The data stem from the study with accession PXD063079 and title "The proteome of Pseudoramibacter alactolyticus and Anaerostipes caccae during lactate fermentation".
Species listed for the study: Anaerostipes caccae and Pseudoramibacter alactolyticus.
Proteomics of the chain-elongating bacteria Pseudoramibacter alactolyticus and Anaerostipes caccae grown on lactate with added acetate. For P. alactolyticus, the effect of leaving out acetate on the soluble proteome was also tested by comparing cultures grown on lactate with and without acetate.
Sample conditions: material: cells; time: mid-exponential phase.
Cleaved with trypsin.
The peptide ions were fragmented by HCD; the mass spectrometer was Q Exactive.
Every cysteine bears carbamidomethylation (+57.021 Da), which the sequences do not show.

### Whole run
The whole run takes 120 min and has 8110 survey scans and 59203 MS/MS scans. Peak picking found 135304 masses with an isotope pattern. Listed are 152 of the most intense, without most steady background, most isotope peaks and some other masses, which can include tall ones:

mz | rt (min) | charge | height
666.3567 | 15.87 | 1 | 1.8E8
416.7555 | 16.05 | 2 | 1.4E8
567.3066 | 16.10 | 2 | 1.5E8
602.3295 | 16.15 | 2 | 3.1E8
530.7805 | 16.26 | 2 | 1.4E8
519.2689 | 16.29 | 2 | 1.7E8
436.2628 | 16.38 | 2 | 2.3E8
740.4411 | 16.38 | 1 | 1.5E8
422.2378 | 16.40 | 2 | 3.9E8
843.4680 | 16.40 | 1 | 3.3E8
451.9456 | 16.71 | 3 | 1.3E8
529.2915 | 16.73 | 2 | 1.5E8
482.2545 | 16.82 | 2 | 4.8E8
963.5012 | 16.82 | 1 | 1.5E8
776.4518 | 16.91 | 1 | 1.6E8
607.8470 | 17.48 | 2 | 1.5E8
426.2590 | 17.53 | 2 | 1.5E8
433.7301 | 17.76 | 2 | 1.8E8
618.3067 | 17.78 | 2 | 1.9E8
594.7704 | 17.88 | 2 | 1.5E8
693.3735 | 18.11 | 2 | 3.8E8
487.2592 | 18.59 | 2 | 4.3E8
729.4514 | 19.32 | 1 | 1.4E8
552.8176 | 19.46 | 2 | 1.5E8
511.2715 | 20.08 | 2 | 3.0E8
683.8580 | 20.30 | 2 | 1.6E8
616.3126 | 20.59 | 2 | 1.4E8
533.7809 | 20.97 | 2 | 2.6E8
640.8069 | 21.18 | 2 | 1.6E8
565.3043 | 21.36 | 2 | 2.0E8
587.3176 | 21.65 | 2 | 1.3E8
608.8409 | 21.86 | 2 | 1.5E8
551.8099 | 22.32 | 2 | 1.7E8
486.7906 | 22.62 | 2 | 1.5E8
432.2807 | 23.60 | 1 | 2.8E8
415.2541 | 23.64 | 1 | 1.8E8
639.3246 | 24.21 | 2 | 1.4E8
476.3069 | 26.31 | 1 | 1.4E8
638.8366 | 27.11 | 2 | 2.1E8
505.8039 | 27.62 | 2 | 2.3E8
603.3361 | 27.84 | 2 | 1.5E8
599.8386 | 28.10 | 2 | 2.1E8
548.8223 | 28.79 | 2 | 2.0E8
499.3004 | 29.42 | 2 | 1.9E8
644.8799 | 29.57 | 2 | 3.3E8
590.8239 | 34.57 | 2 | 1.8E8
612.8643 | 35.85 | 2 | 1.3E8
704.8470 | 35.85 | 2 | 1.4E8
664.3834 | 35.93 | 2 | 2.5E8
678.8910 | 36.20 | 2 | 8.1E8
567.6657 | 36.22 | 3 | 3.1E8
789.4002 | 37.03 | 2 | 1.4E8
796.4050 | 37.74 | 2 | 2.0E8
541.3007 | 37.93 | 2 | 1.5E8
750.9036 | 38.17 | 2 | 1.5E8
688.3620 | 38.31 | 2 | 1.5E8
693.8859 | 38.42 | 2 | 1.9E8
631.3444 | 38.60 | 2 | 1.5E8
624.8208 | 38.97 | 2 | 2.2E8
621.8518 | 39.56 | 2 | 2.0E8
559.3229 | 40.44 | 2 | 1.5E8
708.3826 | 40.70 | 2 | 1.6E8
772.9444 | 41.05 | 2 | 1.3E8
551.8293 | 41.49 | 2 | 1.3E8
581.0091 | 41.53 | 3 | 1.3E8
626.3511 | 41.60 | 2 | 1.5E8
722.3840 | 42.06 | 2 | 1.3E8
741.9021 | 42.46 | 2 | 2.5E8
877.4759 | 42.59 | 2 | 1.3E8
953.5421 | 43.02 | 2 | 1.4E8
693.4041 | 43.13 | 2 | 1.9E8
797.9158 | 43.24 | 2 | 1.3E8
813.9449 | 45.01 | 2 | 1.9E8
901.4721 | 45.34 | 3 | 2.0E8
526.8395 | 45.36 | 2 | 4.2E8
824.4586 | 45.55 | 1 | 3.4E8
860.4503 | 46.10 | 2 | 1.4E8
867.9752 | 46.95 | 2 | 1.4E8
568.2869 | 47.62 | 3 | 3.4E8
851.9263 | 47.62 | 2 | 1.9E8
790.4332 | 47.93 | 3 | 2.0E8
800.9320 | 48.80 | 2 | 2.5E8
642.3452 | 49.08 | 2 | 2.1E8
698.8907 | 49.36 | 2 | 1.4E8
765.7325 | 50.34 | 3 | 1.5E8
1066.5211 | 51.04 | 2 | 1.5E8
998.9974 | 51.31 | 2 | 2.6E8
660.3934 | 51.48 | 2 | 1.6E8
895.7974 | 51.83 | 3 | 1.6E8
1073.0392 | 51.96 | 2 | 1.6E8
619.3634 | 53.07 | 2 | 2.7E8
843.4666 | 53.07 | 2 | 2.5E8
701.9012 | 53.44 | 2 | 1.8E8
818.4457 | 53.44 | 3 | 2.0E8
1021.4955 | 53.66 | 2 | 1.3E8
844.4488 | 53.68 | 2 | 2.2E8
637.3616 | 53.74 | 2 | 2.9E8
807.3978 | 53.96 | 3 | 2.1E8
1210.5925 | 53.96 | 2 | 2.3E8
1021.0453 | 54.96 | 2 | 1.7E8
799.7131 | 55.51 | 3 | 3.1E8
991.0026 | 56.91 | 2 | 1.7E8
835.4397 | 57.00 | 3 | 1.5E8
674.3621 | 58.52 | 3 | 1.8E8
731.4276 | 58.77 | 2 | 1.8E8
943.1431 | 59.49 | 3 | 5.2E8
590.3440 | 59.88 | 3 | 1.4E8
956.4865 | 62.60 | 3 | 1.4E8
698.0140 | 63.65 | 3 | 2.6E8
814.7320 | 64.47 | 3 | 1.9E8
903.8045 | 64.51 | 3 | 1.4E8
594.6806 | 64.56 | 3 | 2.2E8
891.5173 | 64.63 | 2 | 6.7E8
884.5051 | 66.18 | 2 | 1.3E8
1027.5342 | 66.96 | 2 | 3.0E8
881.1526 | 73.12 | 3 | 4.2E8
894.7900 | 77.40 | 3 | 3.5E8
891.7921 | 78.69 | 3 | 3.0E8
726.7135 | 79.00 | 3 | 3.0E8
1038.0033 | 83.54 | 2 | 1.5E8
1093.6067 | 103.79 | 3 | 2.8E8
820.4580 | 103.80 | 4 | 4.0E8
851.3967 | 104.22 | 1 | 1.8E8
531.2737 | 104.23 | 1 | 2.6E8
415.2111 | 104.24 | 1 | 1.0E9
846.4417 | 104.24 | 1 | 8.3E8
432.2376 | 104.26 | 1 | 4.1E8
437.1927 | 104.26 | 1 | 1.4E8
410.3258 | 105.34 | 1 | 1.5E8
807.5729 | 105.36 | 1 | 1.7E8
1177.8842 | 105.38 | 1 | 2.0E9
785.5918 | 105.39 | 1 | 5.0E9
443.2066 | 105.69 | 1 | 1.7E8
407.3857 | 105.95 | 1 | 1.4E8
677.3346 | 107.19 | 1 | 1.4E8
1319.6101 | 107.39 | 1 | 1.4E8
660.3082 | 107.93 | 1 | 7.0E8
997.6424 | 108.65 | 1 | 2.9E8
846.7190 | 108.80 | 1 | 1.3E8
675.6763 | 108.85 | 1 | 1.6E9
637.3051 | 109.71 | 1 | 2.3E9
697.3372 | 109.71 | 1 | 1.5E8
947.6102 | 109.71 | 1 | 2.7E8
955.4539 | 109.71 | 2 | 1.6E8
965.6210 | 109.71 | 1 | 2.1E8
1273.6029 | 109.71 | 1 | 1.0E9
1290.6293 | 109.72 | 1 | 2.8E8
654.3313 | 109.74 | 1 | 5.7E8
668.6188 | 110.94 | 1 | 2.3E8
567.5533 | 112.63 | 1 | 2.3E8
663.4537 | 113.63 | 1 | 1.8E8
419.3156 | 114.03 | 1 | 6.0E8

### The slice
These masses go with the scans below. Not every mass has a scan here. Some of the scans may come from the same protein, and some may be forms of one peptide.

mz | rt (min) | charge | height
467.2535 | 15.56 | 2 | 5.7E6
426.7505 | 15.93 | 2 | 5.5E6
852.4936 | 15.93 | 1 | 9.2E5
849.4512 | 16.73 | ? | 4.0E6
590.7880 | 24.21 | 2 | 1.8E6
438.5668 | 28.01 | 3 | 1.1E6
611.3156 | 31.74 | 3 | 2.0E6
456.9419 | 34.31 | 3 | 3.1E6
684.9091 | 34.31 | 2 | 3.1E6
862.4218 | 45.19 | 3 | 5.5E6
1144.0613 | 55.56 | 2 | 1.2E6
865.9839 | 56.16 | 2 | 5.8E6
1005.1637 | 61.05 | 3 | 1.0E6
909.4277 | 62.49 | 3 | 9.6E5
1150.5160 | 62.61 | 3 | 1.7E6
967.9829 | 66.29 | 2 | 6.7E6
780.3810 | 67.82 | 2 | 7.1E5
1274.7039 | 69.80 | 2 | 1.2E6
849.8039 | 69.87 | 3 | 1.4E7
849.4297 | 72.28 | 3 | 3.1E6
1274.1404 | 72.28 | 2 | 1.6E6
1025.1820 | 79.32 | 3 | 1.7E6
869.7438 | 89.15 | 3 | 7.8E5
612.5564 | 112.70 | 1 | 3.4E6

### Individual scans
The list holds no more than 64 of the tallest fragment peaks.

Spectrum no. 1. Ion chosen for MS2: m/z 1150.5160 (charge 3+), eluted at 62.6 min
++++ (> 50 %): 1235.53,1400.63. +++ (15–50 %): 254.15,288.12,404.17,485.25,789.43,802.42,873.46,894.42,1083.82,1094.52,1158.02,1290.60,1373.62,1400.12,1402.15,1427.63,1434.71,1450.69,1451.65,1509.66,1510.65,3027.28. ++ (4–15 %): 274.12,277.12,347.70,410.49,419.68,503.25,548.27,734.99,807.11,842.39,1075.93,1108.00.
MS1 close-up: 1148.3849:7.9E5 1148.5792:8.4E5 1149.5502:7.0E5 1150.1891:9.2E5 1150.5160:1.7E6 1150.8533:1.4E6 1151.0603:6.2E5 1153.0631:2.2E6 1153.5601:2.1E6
Peak annotations:
485.25 y3 +FYR
894.42 y6 +FFD
1235.53 y9 +PED
1509.66 y11 +HH
1400.12 y22++
548.27 b5
254.15 b3-H2O
288.12 int SAE
1400.63 y22++ 13C
1510.65 y11 13C
Putative peptide: LSAEFTPEEMVSHSFFVHHPEDFFDFYR isolated at M+2, tentative
Protein: NAD-dependent protein deacetylase (cobB, E6MGV3), if the peptide is right

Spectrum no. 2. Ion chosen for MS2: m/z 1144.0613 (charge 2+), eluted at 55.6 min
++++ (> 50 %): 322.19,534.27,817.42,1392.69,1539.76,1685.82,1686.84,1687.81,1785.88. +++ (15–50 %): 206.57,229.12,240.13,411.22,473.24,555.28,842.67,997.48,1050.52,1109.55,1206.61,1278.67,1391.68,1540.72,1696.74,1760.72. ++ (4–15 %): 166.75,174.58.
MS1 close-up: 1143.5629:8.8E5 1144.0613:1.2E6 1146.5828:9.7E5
Peak annotations:
322.19 y2 +FR
534.27 y4 +PD
1050.52 y10
1206.61 y12 +GV
1685.82 y17
1686.84 y17 13C
Putative peptide: ASDN[Deamidated]IVFFGGAGVSTASGIPDFR isolated at M+1, fair; or ASDNIVFFGGAGVSTASGIPDFR isolated at M+2, speculative
The 1 Da shift has two readings: isotope or deamidation.
Protein: NAD-dependent protein deacetylase (cobB, E6MGV3)

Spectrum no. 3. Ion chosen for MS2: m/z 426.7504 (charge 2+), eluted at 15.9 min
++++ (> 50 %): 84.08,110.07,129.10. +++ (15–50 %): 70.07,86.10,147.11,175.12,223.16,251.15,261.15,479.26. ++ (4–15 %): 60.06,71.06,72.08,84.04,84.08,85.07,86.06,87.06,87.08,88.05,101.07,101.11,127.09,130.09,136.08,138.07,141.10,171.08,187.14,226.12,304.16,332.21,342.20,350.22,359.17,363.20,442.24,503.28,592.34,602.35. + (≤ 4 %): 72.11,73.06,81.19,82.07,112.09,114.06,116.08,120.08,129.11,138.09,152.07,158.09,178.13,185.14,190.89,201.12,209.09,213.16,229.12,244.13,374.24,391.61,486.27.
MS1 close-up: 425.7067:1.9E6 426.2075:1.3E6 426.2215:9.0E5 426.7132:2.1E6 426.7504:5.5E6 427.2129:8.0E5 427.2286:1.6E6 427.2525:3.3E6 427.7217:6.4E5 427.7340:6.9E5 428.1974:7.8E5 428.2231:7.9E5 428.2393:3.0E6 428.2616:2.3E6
Peak annotations:
147.11 y1 +K
261.15 y2 +N
374.24 y3 +I
503.28 y4 +E
602.35 y5 +V
251.15 b2 +HL
350.22 b3 +V
479.26 b4 +E
592.34 b5 +I
129.10 y1-H2O
130.09 y1-NH3
244.13 y2-NH3
332.21 b3-H2O
223.16 a2
342.20 int LVE
72.08 immonium V
84.04 immonium E-H2O
84.08 immonium K-NH3
86.10 immonium L/I
87.06 immonium N
101.11 immonium K
110.07 immonium H
Putative peptide: HLVEINK, firm
Protein: NAD-dependent protein deacetylase (cobB, E6MGV3)

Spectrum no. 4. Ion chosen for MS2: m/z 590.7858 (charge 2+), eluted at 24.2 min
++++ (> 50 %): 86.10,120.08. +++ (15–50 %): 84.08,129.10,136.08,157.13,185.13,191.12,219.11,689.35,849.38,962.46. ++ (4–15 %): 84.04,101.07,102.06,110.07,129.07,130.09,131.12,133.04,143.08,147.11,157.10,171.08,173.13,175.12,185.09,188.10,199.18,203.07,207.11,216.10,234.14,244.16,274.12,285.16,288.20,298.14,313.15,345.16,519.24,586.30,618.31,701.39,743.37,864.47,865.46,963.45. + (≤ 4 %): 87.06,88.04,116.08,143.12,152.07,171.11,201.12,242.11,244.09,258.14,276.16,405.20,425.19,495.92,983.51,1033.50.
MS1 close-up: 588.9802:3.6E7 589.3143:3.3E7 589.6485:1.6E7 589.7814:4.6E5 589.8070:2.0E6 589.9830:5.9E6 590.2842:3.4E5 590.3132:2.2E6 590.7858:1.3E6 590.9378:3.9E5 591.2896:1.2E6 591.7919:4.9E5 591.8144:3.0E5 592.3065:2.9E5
Peak annotations:
147.11 y1 +K
276.16 y2 +E
405.20 y3 +E
519.24 y4 +N
618.31 y5 +V
689.35 y6 +A
849.38 y7 +C
425.19 y7++
962.46 y8 +L
1033.50 y9 +A
219.11 b2 +FA
129.10 y1-H2O
130.09 y1-NH3
258.14 y2-H2O
191.12 a2
143.12 int AV-CO
157.13 int AL-CO
171.11 int AV
185.13 int AL
216.10 int NE-CO
244.09 int NE
274.12 int LC
285.16 int AVN
345.16 int ALC
84.04 immonium E-H2O
84.08 immonium K-NH3
86.10 immonium L/I
87.06 immonium N
102.06 immonium E
120.08 immonium F
133.04 immonium C(cam)
Putative peptide: FALCAVNEEK, firm
Protein: Aminotransferase, class I/II (HMP0721_0559, E6MEX6)

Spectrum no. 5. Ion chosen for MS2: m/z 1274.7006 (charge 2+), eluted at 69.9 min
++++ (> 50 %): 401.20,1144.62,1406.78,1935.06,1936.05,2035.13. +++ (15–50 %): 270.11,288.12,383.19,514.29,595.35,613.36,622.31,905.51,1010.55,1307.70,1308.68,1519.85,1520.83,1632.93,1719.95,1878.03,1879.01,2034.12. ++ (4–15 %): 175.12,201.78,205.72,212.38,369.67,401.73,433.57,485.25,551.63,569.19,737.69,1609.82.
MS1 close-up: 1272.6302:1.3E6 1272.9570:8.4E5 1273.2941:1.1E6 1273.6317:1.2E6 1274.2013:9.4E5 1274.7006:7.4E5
Peak annotations:
175.12 y1 +R
485.25 y3 +YF
622.31 y4 +H
905.51 y7 +GLI
1144.62 y10 +PAA
1307.70 y11 +Y
1406.78 y12 +V
1519.85 y13 +I
1632.93 y14 +L
1719.95 y15 +S
1878.03 y17 +GT
1935.06 y18 +G
2034.12 y19 +V
288.12 b3 +ADT
401.20 b4 +L
514.29 b5 +I
613.36 b6 +V
270.11 b3-H2O
383.19 b4-H2O
595.35 b6-H2O
1010.55 b11-H2O
1936.05 y18 13C
2035.13 y19 13C
Putative peptide: ADTLIVGGTSLIVYPAAGLIHYFR isolated at M+1, firm
Protein: NAD-dependent protein deacetylase (cobB, E6MGV3)

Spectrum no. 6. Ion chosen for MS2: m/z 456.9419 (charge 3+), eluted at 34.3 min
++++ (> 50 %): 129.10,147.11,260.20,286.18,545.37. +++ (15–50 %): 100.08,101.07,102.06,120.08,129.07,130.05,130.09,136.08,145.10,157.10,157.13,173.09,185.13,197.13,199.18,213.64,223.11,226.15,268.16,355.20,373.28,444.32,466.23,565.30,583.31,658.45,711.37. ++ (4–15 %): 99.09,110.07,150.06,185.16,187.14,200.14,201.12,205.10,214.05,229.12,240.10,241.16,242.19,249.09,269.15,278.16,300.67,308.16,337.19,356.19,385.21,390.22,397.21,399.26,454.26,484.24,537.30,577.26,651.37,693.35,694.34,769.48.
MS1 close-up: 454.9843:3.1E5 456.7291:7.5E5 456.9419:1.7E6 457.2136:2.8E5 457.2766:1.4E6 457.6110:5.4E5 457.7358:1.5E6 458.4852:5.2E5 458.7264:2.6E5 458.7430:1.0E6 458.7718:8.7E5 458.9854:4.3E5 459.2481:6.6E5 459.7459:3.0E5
Peak annotations:
147.11 y1 +K
260.20 y2 +L
373.28 y3 +I
187.14 y3++
444.32 y4 +A
545.37 y5 +T
658.45 y6 +L
226.15 b2 +PK
355.20 b3 +E
454.26 b4 +V
583.31 b5 +E
711.37 b6 +Q
356.19 b6++
129.10 y1-H2O
130.09 y1-NH3
242.19 y2-H2O
769.48 y7-NH3
337.19 b3-H2O
565.30 b5-H2O
693.35 b6-H2O
694.34 b6-NH3
145.10 int TA-CO
157.13 int AI-CO
173.09 int TA
185.13 int AI
201.12 int EV-CO
229.12 int EV
268.16 int LTA-H2O
286.18 int LTA
399.26 int LTAI
101.07 immonium Q
102.06 immonium E
Putative peptide: PKEVEQLTAILK, firm
Protein: NAD-dependent protein deacetylase (cobB, E6MGV3)

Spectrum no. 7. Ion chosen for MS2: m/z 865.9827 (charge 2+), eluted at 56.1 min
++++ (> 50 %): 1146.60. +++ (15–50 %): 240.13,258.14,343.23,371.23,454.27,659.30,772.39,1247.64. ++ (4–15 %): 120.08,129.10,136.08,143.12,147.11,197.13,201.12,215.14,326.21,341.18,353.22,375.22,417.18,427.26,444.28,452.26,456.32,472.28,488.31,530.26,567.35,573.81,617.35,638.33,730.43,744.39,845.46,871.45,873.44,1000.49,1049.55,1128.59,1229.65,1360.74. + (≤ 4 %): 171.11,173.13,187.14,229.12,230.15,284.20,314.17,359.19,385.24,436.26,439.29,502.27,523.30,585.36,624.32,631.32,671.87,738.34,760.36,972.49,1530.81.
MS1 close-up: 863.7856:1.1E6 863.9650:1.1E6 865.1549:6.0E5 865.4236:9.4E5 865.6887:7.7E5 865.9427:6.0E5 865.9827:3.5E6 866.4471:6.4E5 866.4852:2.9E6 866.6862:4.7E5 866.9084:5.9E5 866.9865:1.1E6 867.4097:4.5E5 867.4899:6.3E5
Peak annotations:
147.11 y1 +K
375.22 y3 +VE
488.31 y4 +I
617.35 y5 +E
730.43 y6 +I
845.46 y7 +D
1049.55 y9 +GF
1146.60 y10 +P
573.81 y10++
1247.64 y11 +T
1360.74 y12 +L
201.12 b2 +IS
258.14 b3 +G
371.23 b4 +L
585.36 b6 +LT
129.10 y1-H2O
1128.59 y10-H2O
671.87 y12-H2O++
240.13 b3-H2O
353.22 b4-H2O
567.35 b6-H2O
173.13 a2
230.15 a3
343.23 a4
143.12 int GL-CO
171.11 int GL
187.14 int LT-CO
197.13 int LT-H2O
215.14 int LT
229.12 int DI
284.20 int GLL
385.24 int GLLT
417.18 int PGFD
530.26 int PGFDI
659.30 int PGFDIE
120.08 immonium F
Putative peptide: ISGLLTPGFDIEIVEK, firm
Protein: 4-hydroxy-tetrahydrodipicolinate reductase (dapB, E6MK29)

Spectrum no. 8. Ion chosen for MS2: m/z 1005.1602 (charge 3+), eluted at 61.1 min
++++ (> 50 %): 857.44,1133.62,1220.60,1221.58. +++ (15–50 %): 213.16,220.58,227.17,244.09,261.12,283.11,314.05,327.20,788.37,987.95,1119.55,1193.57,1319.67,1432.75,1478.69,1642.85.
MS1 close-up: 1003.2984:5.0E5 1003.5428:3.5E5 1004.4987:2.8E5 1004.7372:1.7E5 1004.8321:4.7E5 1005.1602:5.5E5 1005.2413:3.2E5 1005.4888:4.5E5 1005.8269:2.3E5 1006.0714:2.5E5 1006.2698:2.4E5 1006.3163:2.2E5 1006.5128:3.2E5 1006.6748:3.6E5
Peak annotations:
1119.55 y9
1220.60 y10 +T
1319.67 y11 +V
1432.75 y12 +L
213.16 b2 +VI
327.20 b3 +N
Putative peptide: VINSTLGAFM[Oxidation]DDDGKLVTFDSVYSVFR isolated at M+1, good
Protein: Aminotransferase, class I/II (HMP0721_0559, E6MEX6)

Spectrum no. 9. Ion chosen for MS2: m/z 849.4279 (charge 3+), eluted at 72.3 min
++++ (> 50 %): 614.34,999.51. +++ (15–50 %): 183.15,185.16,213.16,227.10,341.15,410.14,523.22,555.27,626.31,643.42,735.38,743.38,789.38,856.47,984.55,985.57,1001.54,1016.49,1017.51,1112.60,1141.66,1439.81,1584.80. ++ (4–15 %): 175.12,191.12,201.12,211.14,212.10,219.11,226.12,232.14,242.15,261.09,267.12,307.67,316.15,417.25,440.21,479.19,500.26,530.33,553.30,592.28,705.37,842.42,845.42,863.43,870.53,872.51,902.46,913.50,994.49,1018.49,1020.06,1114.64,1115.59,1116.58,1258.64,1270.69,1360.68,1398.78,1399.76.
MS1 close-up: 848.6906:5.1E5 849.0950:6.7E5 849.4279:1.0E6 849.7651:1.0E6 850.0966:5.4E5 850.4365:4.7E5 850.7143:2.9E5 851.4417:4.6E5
Peak annotations:
555.27 y5
626.31 y6 +A
789.38 y7 +Y
902.46 y8 +L
999.51 y9 +P
500.26 y9++
1112.60 y10 +L
842.42 y15++
219.11 b2 +AF
479.19 b4 +ME
592.28 b5 +L
705.37 b6 +L
863.43 b8 +TG
845.42 b8-H2O
191.12 a2
Putative peptide: AFMELLTGMPEN[Deamidated]VLPLYAYSASK, tentative; or AFMELLTGMPENVLPLYAYSASK isolated at M+1, tentative
The 1 Da shift has two readings: isotope or deamidation.
Protein: Aminotransferase, class I/II (HMP0721_0559, E6MEX6)

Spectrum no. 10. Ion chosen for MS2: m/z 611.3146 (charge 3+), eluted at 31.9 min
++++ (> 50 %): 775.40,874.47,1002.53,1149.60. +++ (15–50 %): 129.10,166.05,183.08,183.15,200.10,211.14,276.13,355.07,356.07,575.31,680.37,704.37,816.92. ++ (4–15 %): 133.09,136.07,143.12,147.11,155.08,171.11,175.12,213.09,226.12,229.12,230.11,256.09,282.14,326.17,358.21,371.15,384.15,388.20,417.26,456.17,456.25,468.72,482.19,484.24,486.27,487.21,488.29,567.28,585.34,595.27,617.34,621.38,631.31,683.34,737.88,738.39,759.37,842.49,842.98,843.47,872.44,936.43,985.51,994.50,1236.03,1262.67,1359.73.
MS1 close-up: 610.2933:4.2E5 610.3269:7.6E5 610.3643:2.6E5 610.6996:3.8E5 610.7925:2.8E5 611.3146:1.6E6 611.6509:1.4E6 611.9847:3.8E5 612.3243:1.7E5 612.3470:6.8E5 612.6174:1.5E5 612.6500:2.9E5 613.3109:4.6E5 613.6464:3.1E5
Peak annotations:
175.12 y1 +R
417.26 y3 +NK
488.29 y4 +A
617.34 y5 +E
704.37 y6 +S
775.40 y7 +A
388.20 y7++
874.47 y8 +V
1002.53 y9 +Q
1149.60 y10 +F
575.31 y10++
1262.67 y11 +I
1359.73 y12 +P
680.37 y12++
737.88 y13++ +D
816.92 y15++ +GT
200.10 b2 +AQ
683.34 b7
985.51 y9-NH3
872.44 y16-NH3++
183.08 b2-NH3
456.17 b5-NH3
143.12 int VA-CO
171.11 int VA
183.15 int PI-CO
211.14 int PI
213.09 int DP
276.13 int FQ
326.17 int DPI
358.21 int PIF
371.15 int GTDP
486.27 int PIFQ
585.34 int PIFQV
Putative peptide: AQGTDPIFQVASEANKR, firm
Protein: Aminotransferase, class I/II (HMP0721_0559, E6MEX6)

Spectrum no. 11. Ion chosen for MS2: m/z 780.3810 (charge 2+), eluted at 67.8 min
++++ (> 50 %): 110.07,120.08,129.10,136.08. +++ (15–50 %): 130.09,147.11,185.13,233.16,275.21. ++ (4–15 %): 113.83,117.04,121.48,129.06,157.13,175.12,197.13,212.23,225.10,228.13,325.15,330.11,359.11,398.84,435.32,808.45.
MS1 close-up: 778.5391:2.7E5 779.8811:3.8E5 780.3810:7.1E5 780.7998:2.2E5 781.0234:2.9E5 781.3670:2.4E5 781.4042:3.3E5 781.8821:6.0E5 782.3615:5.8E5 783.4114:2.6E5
Peak annotations: no ion series assigned
Putative peptide: no reliable match

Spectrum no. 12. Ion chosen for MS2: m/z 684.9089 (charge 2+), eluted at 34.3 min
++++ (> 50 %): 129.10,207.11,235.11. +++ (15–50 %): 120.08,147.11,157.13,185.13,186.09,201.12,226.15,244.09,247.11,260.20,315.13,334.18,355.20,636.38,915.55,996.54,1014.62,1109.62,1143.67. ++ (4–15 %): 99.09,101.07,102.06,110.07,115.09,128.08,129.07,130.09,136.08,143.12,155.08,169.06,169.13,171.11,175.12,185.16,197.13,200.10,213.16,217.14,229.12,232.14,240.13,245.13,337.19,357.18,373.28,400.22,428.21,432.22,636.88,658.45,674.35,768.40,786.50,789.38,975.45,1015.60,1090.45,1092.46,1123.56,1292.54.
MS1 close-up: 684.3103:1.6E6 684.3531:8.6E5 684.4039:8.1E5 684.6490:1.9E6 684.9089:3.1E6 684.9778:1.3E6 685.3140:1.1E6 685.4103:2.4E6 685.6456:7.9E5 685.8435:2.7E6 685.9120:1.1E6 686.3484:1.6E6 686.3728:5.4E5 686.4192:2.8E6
The same neutral mass as scan 6, in a different charge state and at about the same time. The peaks in common include that scan's b2, b3, y1, y2, y3 and y6.
Peak annotations:
147.11 y1 +K
260.20 y2 +L
373.28 y3 +I
658.45 y6 +LTA
786.50 y7 +Q
915.55 y8 +E
1014.62 y9 +V
1143.67 y10 +E
636.38 y11++ +K
226.15 b2 +PK
355.20 b3 +E
996.54 b9
1109.62 b10 +I
129.10 y1-H2O
130.09 y1-NH3
337.19 b3-H2O
357.18 int VEQ
101.07 immonium Q
102.06 immonium E
Putative peptide: PKEVEQLTAILK, firm
Protein: NAD-dependent protein deacetylase (cobB, E6MGV3)

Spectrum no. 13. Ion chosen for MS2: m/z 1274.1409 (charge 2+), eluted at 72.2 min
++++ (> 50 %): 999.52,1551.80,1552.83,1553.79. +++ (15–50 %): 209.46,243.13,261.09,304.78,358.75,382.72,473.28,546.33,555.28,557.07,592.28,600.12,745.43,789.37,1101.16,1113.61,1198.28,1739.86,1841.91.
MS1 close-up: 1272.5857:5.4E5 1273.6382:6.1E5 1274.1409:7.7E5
Peak annotations:
555.28 y5
789.37 y7 +YA
999.52 y9 +PL
1551.80 y14
1739.86 y16 +GM
592.28 b5
Putative peptide: AFMELLTGMPENVLPLYAYSASK isolated at M+2, good
Protein: Aminotransferase, class I/II (HMP0721_0559, E6MEX6)

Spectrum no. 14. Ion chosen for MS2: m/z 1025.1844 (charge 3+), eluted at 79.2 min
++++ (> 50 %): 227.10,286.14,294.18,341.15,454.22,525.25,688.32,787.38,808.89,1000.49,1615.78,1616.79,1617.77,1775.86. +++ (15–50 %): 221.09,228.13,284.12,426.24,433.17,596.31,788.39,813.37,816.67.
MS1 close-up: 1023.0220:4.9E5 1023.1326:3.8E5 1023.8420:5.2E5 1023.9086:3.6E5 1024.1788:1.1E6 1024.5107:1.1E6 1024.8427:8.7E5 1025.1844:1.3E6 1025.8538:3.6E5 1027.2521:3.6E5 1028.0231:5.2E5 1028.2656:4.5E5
Peak annotations:
294.18 y2 +FK
454.22 y3 +C
525.25 y4 +A
688.32 y5 +Y
787.38 y6 +V
1000.49 y8 +NV
1615.78 y13
228.13 b2 +NI
227.10 int PE
284.12 int PDA
341.15 int PDAG
1616.79 y13 13C
Putative peptide: NIPDAGIAAYAGIAGTPEFLENVVYACFK isolated at M+2, good
Protein: Aminotransferase, class I/II (HMP0721_0559, E6MEX6)

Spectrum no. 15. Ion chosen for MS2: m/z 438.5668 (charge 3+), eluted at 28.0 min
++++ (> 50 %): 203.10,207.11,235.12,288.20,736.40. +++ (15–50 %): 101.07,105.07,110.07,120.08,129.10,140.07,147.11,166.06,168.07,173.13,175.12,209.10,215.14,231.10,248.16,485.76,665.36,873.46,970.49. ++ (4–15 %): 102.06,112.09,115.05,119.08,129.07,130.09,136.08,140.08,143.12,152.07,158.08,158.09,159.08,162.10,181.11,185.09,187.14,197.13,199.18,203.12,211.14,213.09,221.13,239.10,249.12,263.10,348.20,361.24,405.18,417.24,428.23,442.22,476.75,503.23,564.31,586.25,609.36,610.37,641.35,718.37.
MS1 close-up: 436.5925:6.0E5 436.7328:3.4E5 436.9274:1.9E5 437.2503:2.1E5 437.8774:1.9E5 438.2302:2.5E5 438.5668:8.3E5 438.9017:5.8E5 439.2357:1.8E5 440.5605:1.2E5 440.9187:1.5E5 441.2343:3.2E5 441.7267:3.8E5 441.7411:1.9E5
Peak annotations:
175.12 y1 +R
288.20 y2 +I
417.24 y3 +E
564.31 y4 +F
665.36 y5 +T
736.40 y6 +A
873.46 y7 +H
485.76 y8++ +P
231.10 b2 +TE
158.09 y1-NH3
428.23 y7-H2O++
476.75 y8-H2O++
213.09 b2-H2O
203.10 a2
181.11 int HA-CO
209.10 int HA
211.14 int IP
221.13 int TF-CO
235.12 int PH
249.12 int TF
348.20 int IPH
102.06 immonium E
110.07 immonium H
112.09 immonium R-NH3
120.08 immonium F
Putative peptide: TEIPHATFEIR, firm
Protein: Uncharacterized protein (HMP0721_2477, E6MKE1)

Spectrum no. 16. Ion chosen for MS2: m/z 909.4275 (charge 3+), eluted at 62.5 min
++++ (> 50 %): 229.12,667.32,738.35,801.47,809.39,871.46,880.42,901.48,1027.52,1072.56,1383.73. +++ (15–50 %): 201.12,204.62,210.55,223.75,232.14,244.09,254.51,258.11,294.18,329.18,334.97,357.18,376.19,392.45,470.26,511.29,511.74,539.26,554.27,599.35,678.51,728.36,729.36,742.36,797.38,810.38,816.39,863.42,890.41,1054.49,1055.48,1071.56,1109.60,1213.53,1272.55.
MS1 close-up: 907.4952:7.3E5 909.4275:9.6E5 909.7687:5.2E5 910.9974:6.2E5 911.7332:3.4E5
Peak annotations:
376.19 y3 +SNR
539.26 y4 +Y
667.32 y6 +GA
738.35 y7 +A
809.39 y8 +A
880.42 y9 +A
244.09 b3 +N[Deamidated]GA
357.18 b4 +L
470.26 b5 +L
729.36 b7 +CV
816.39 b8 +S
329.18 a4
Putative peptide: N[Deamidated]GALLCVSPTEEIANEFAAAGAYSNR, firm
Protein: Aminotransferase, class I/II (HMP0721_0559, E6MEX6)

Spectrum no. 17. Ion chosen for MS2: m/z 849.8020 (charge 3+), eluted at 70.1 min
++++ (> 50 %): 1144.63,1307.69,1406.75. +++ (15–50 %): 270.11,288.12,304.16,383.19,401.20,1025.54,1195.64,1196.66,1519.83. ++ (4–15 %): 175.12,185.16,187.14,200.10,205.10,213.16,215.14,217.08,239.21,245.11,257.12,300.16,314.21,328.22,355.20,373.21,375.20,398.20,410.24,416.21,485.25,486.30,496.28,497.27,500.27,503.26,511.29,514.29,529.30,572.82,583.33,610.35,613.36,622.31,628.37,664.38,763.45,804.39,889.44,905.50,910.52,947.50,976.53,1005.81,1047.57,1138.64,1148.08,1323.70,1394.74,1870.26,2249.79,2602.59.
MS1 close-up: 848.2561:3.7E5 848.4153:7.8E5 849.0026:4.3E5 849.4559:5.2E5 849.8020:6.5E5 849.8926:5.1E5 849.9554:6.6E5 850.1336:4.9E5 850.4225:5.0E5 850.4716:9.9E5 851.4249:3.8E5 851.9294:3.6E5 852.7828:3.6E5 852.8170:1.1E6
Peak annotations:
175.12 y1 +R
485.25 y3 +YF
622.31 y4 +H
905.50 y7 +GLI
976.53 y8 +A
1047.57 y9 +A
1144.63 y10 +P
572.82 y10++
1307.69 y11 +Y
1406.75 y12 +V
1519.83 y13 +I
288.12 b3 +ADT
401.20 b4 +L
514.29 b5 +I
613.36 b6 +V
270.11 b3-H2O
383.19 b4-H2O
496.28 b5-H2O
373.21 a4
185.16 int IV-CO
187.14 int TL-CO
200.10 int AAG
213.16 int IV
215.14 int TL
217.08 int DT
314.21 int SLI
328.22 int TLI
410.24 int PAAGL
Putative peptide: ADTLIVGGTSLIVYPAAGLIHYFR, firm
Protein: NAD-dependent protein deacetylase (cobB, E6MGV3)

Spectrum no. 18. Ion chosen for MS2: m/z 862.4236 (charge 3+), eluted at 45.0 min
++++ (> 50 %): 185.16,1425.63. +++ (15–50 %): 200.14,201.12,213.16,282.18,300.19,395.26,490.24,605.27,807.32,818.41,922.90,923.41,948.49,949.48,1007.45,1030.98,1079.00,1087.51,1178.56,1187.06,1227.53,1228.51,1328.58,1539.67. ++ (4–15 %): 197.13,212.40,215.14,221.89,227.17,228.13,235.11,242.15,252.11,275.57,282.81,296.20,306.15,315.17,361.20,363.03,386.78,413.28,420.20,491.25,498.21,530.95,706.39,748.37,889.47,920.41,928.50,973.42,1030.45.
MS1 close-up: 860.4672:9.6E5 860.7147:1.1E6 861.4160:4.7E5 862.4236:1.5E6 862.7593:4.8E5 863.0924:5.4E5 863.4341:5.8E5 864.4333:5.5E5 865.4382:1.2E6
Peak annotations:
361.20 y2 +WR
490.24 y3 +E
605.27 y4 +D
807.32 y6 +SD
920.41 y7 +I
1007.45 y8 +S
1227.53 y10 +GY
1328.58 y11 +T
1425.63 y12 +P
1539.67 y13 +N
922.90 y16++ +PAH
1030.45 y18++ +NT
1187.06 y21++ +SIL
213.16 b2 +VL
300.19 b3 +S
413.28 b4 +I
1178.56 y21-NH3++
282.18 b3-H2O
395.26 b4-H2O
185.16 a2
200.14 int LN-CO
201.12 int LS
227.17 int IL
228.13 int LN
252.11 int HN
306.15 int PAH
420.20 int PAHN
923.41 y16++ 13C
Putative peptide: VLSILNTPAHNPTGYSISDDEWR, firm
Protein: Aminotransferase, class I/II (HMP0721_0559, E6MEX6)

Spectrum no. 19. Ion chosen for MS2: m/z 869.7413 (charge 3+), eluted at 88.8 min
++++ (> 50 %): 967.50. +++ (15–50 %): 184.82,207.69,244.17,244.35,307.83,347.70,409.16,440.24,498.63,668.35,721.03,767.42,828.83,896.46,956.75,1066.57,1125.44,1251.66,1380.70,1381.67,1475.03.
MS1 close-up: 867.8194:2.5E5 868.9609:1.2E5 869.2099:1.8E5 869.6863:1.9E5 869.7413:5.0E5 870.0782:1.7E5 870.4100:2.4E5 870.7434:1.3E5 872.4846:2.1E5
Peak annotations: no ion series assigned
Putative peptide: unassigned

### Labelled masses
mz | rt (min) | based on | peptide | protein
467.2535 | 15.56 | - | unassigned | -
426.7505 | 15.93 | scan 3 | HLVEINK | cobB
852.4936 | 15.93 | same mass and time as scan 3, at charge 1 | HLVEINK | cobB
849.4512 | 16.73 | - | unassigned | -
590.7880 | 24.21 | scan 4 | FALCAVNEEK | Aminotransferase, class I/II (E6MEX6)
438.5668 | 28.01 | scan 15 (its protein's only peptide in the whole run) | TEIPHATFEIR | Uncharacterized protein (E6MKE1) (rests on one peptide)
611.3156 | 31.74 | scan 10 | AQGTDPIFQVASEANKR | Aminotransferase, class I/II (E6MEX6)
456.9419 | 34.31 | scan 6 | PKEVEQLTAILK | cobB
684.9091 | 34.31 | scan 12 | PKEVEQLTAILK | cobB
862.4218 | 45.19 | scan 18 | VLSILNTPAHNPTGYSISDDEWR | Aminotransferase, class I/II (E6MEX6)
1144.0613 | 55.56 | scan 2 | ASDN[Deamidated]IVFFGGAGVSTASGIPDFR isolated at M+1 (uncertain) | cobB
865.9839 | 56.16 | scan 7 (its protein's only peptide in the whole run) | ISGLLTPGFDIEIVEK | dapB (rests on one peptide)
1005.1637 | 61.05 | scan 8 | VINSTLGAFM[Oxidation]DDDGKLVTFDSVYSVFR isolated at M+1 | Aminotransferase, class I/II (E6MEX6)
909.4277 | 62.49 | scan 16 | N[Deamidated]GALLCVSPTEEIANEFAAAGAYSNR | Aminotransferase, class I/II (E6MEX6)
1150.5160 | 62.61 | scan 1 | LSAEFTPEEMVSHSFFVHHPEDFFDFYR isolated at M+2 (uncertain) | cobB, if the peptide is right
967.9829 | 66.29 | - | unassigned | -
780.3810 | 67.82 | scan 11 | unassigned | -
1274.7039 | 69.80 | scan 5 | ADTLIVGGTSLIVYPAAGLIHYFR isolated at M+1 | cobB
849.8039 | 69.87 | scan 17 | ADTLIVGGTSLIVYPAAGLIHYFR | cobB
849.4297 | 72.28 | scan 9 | AFMELLTGMPEN[Deamidated]VLPLYAYSASK (uncertain) | Aminotransferase, class I/II (E6MEX6)
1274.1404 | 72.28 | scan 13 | AFMELLTGMPENVLPLYAYSASK isolated at M+2 | Aminotransferase, class I/II (E6MEX6)
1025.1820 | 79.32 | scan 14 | NIPDAGIAAYAGIAGTPEFLENVVYACFK isolated at M+2 | Aminotransferase, class I/II (E6MEX6)
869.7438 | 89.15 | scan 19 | unassigned | -
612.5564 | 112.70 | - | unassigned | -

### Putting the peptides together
- Scans 2, 3, 5, 6, 12 and 17: 4 peptides of NAD-dependent protein deacetylase (cobB, E6MGV3). These scans cover residues 2-36, 185-208 and 211-217 of its 245 residues. Scan 1 may belong here too.
- Scans 4, 8, 9, 10, 13, 14, 16 and 18: 7 peptides of Aminotransferase, class I/II (HMP0721_0559, E6MEX6). These scans cover residues 17-33, 42-97, 183-205, 243-265, 274-299 and 394-403 of its 420 residues.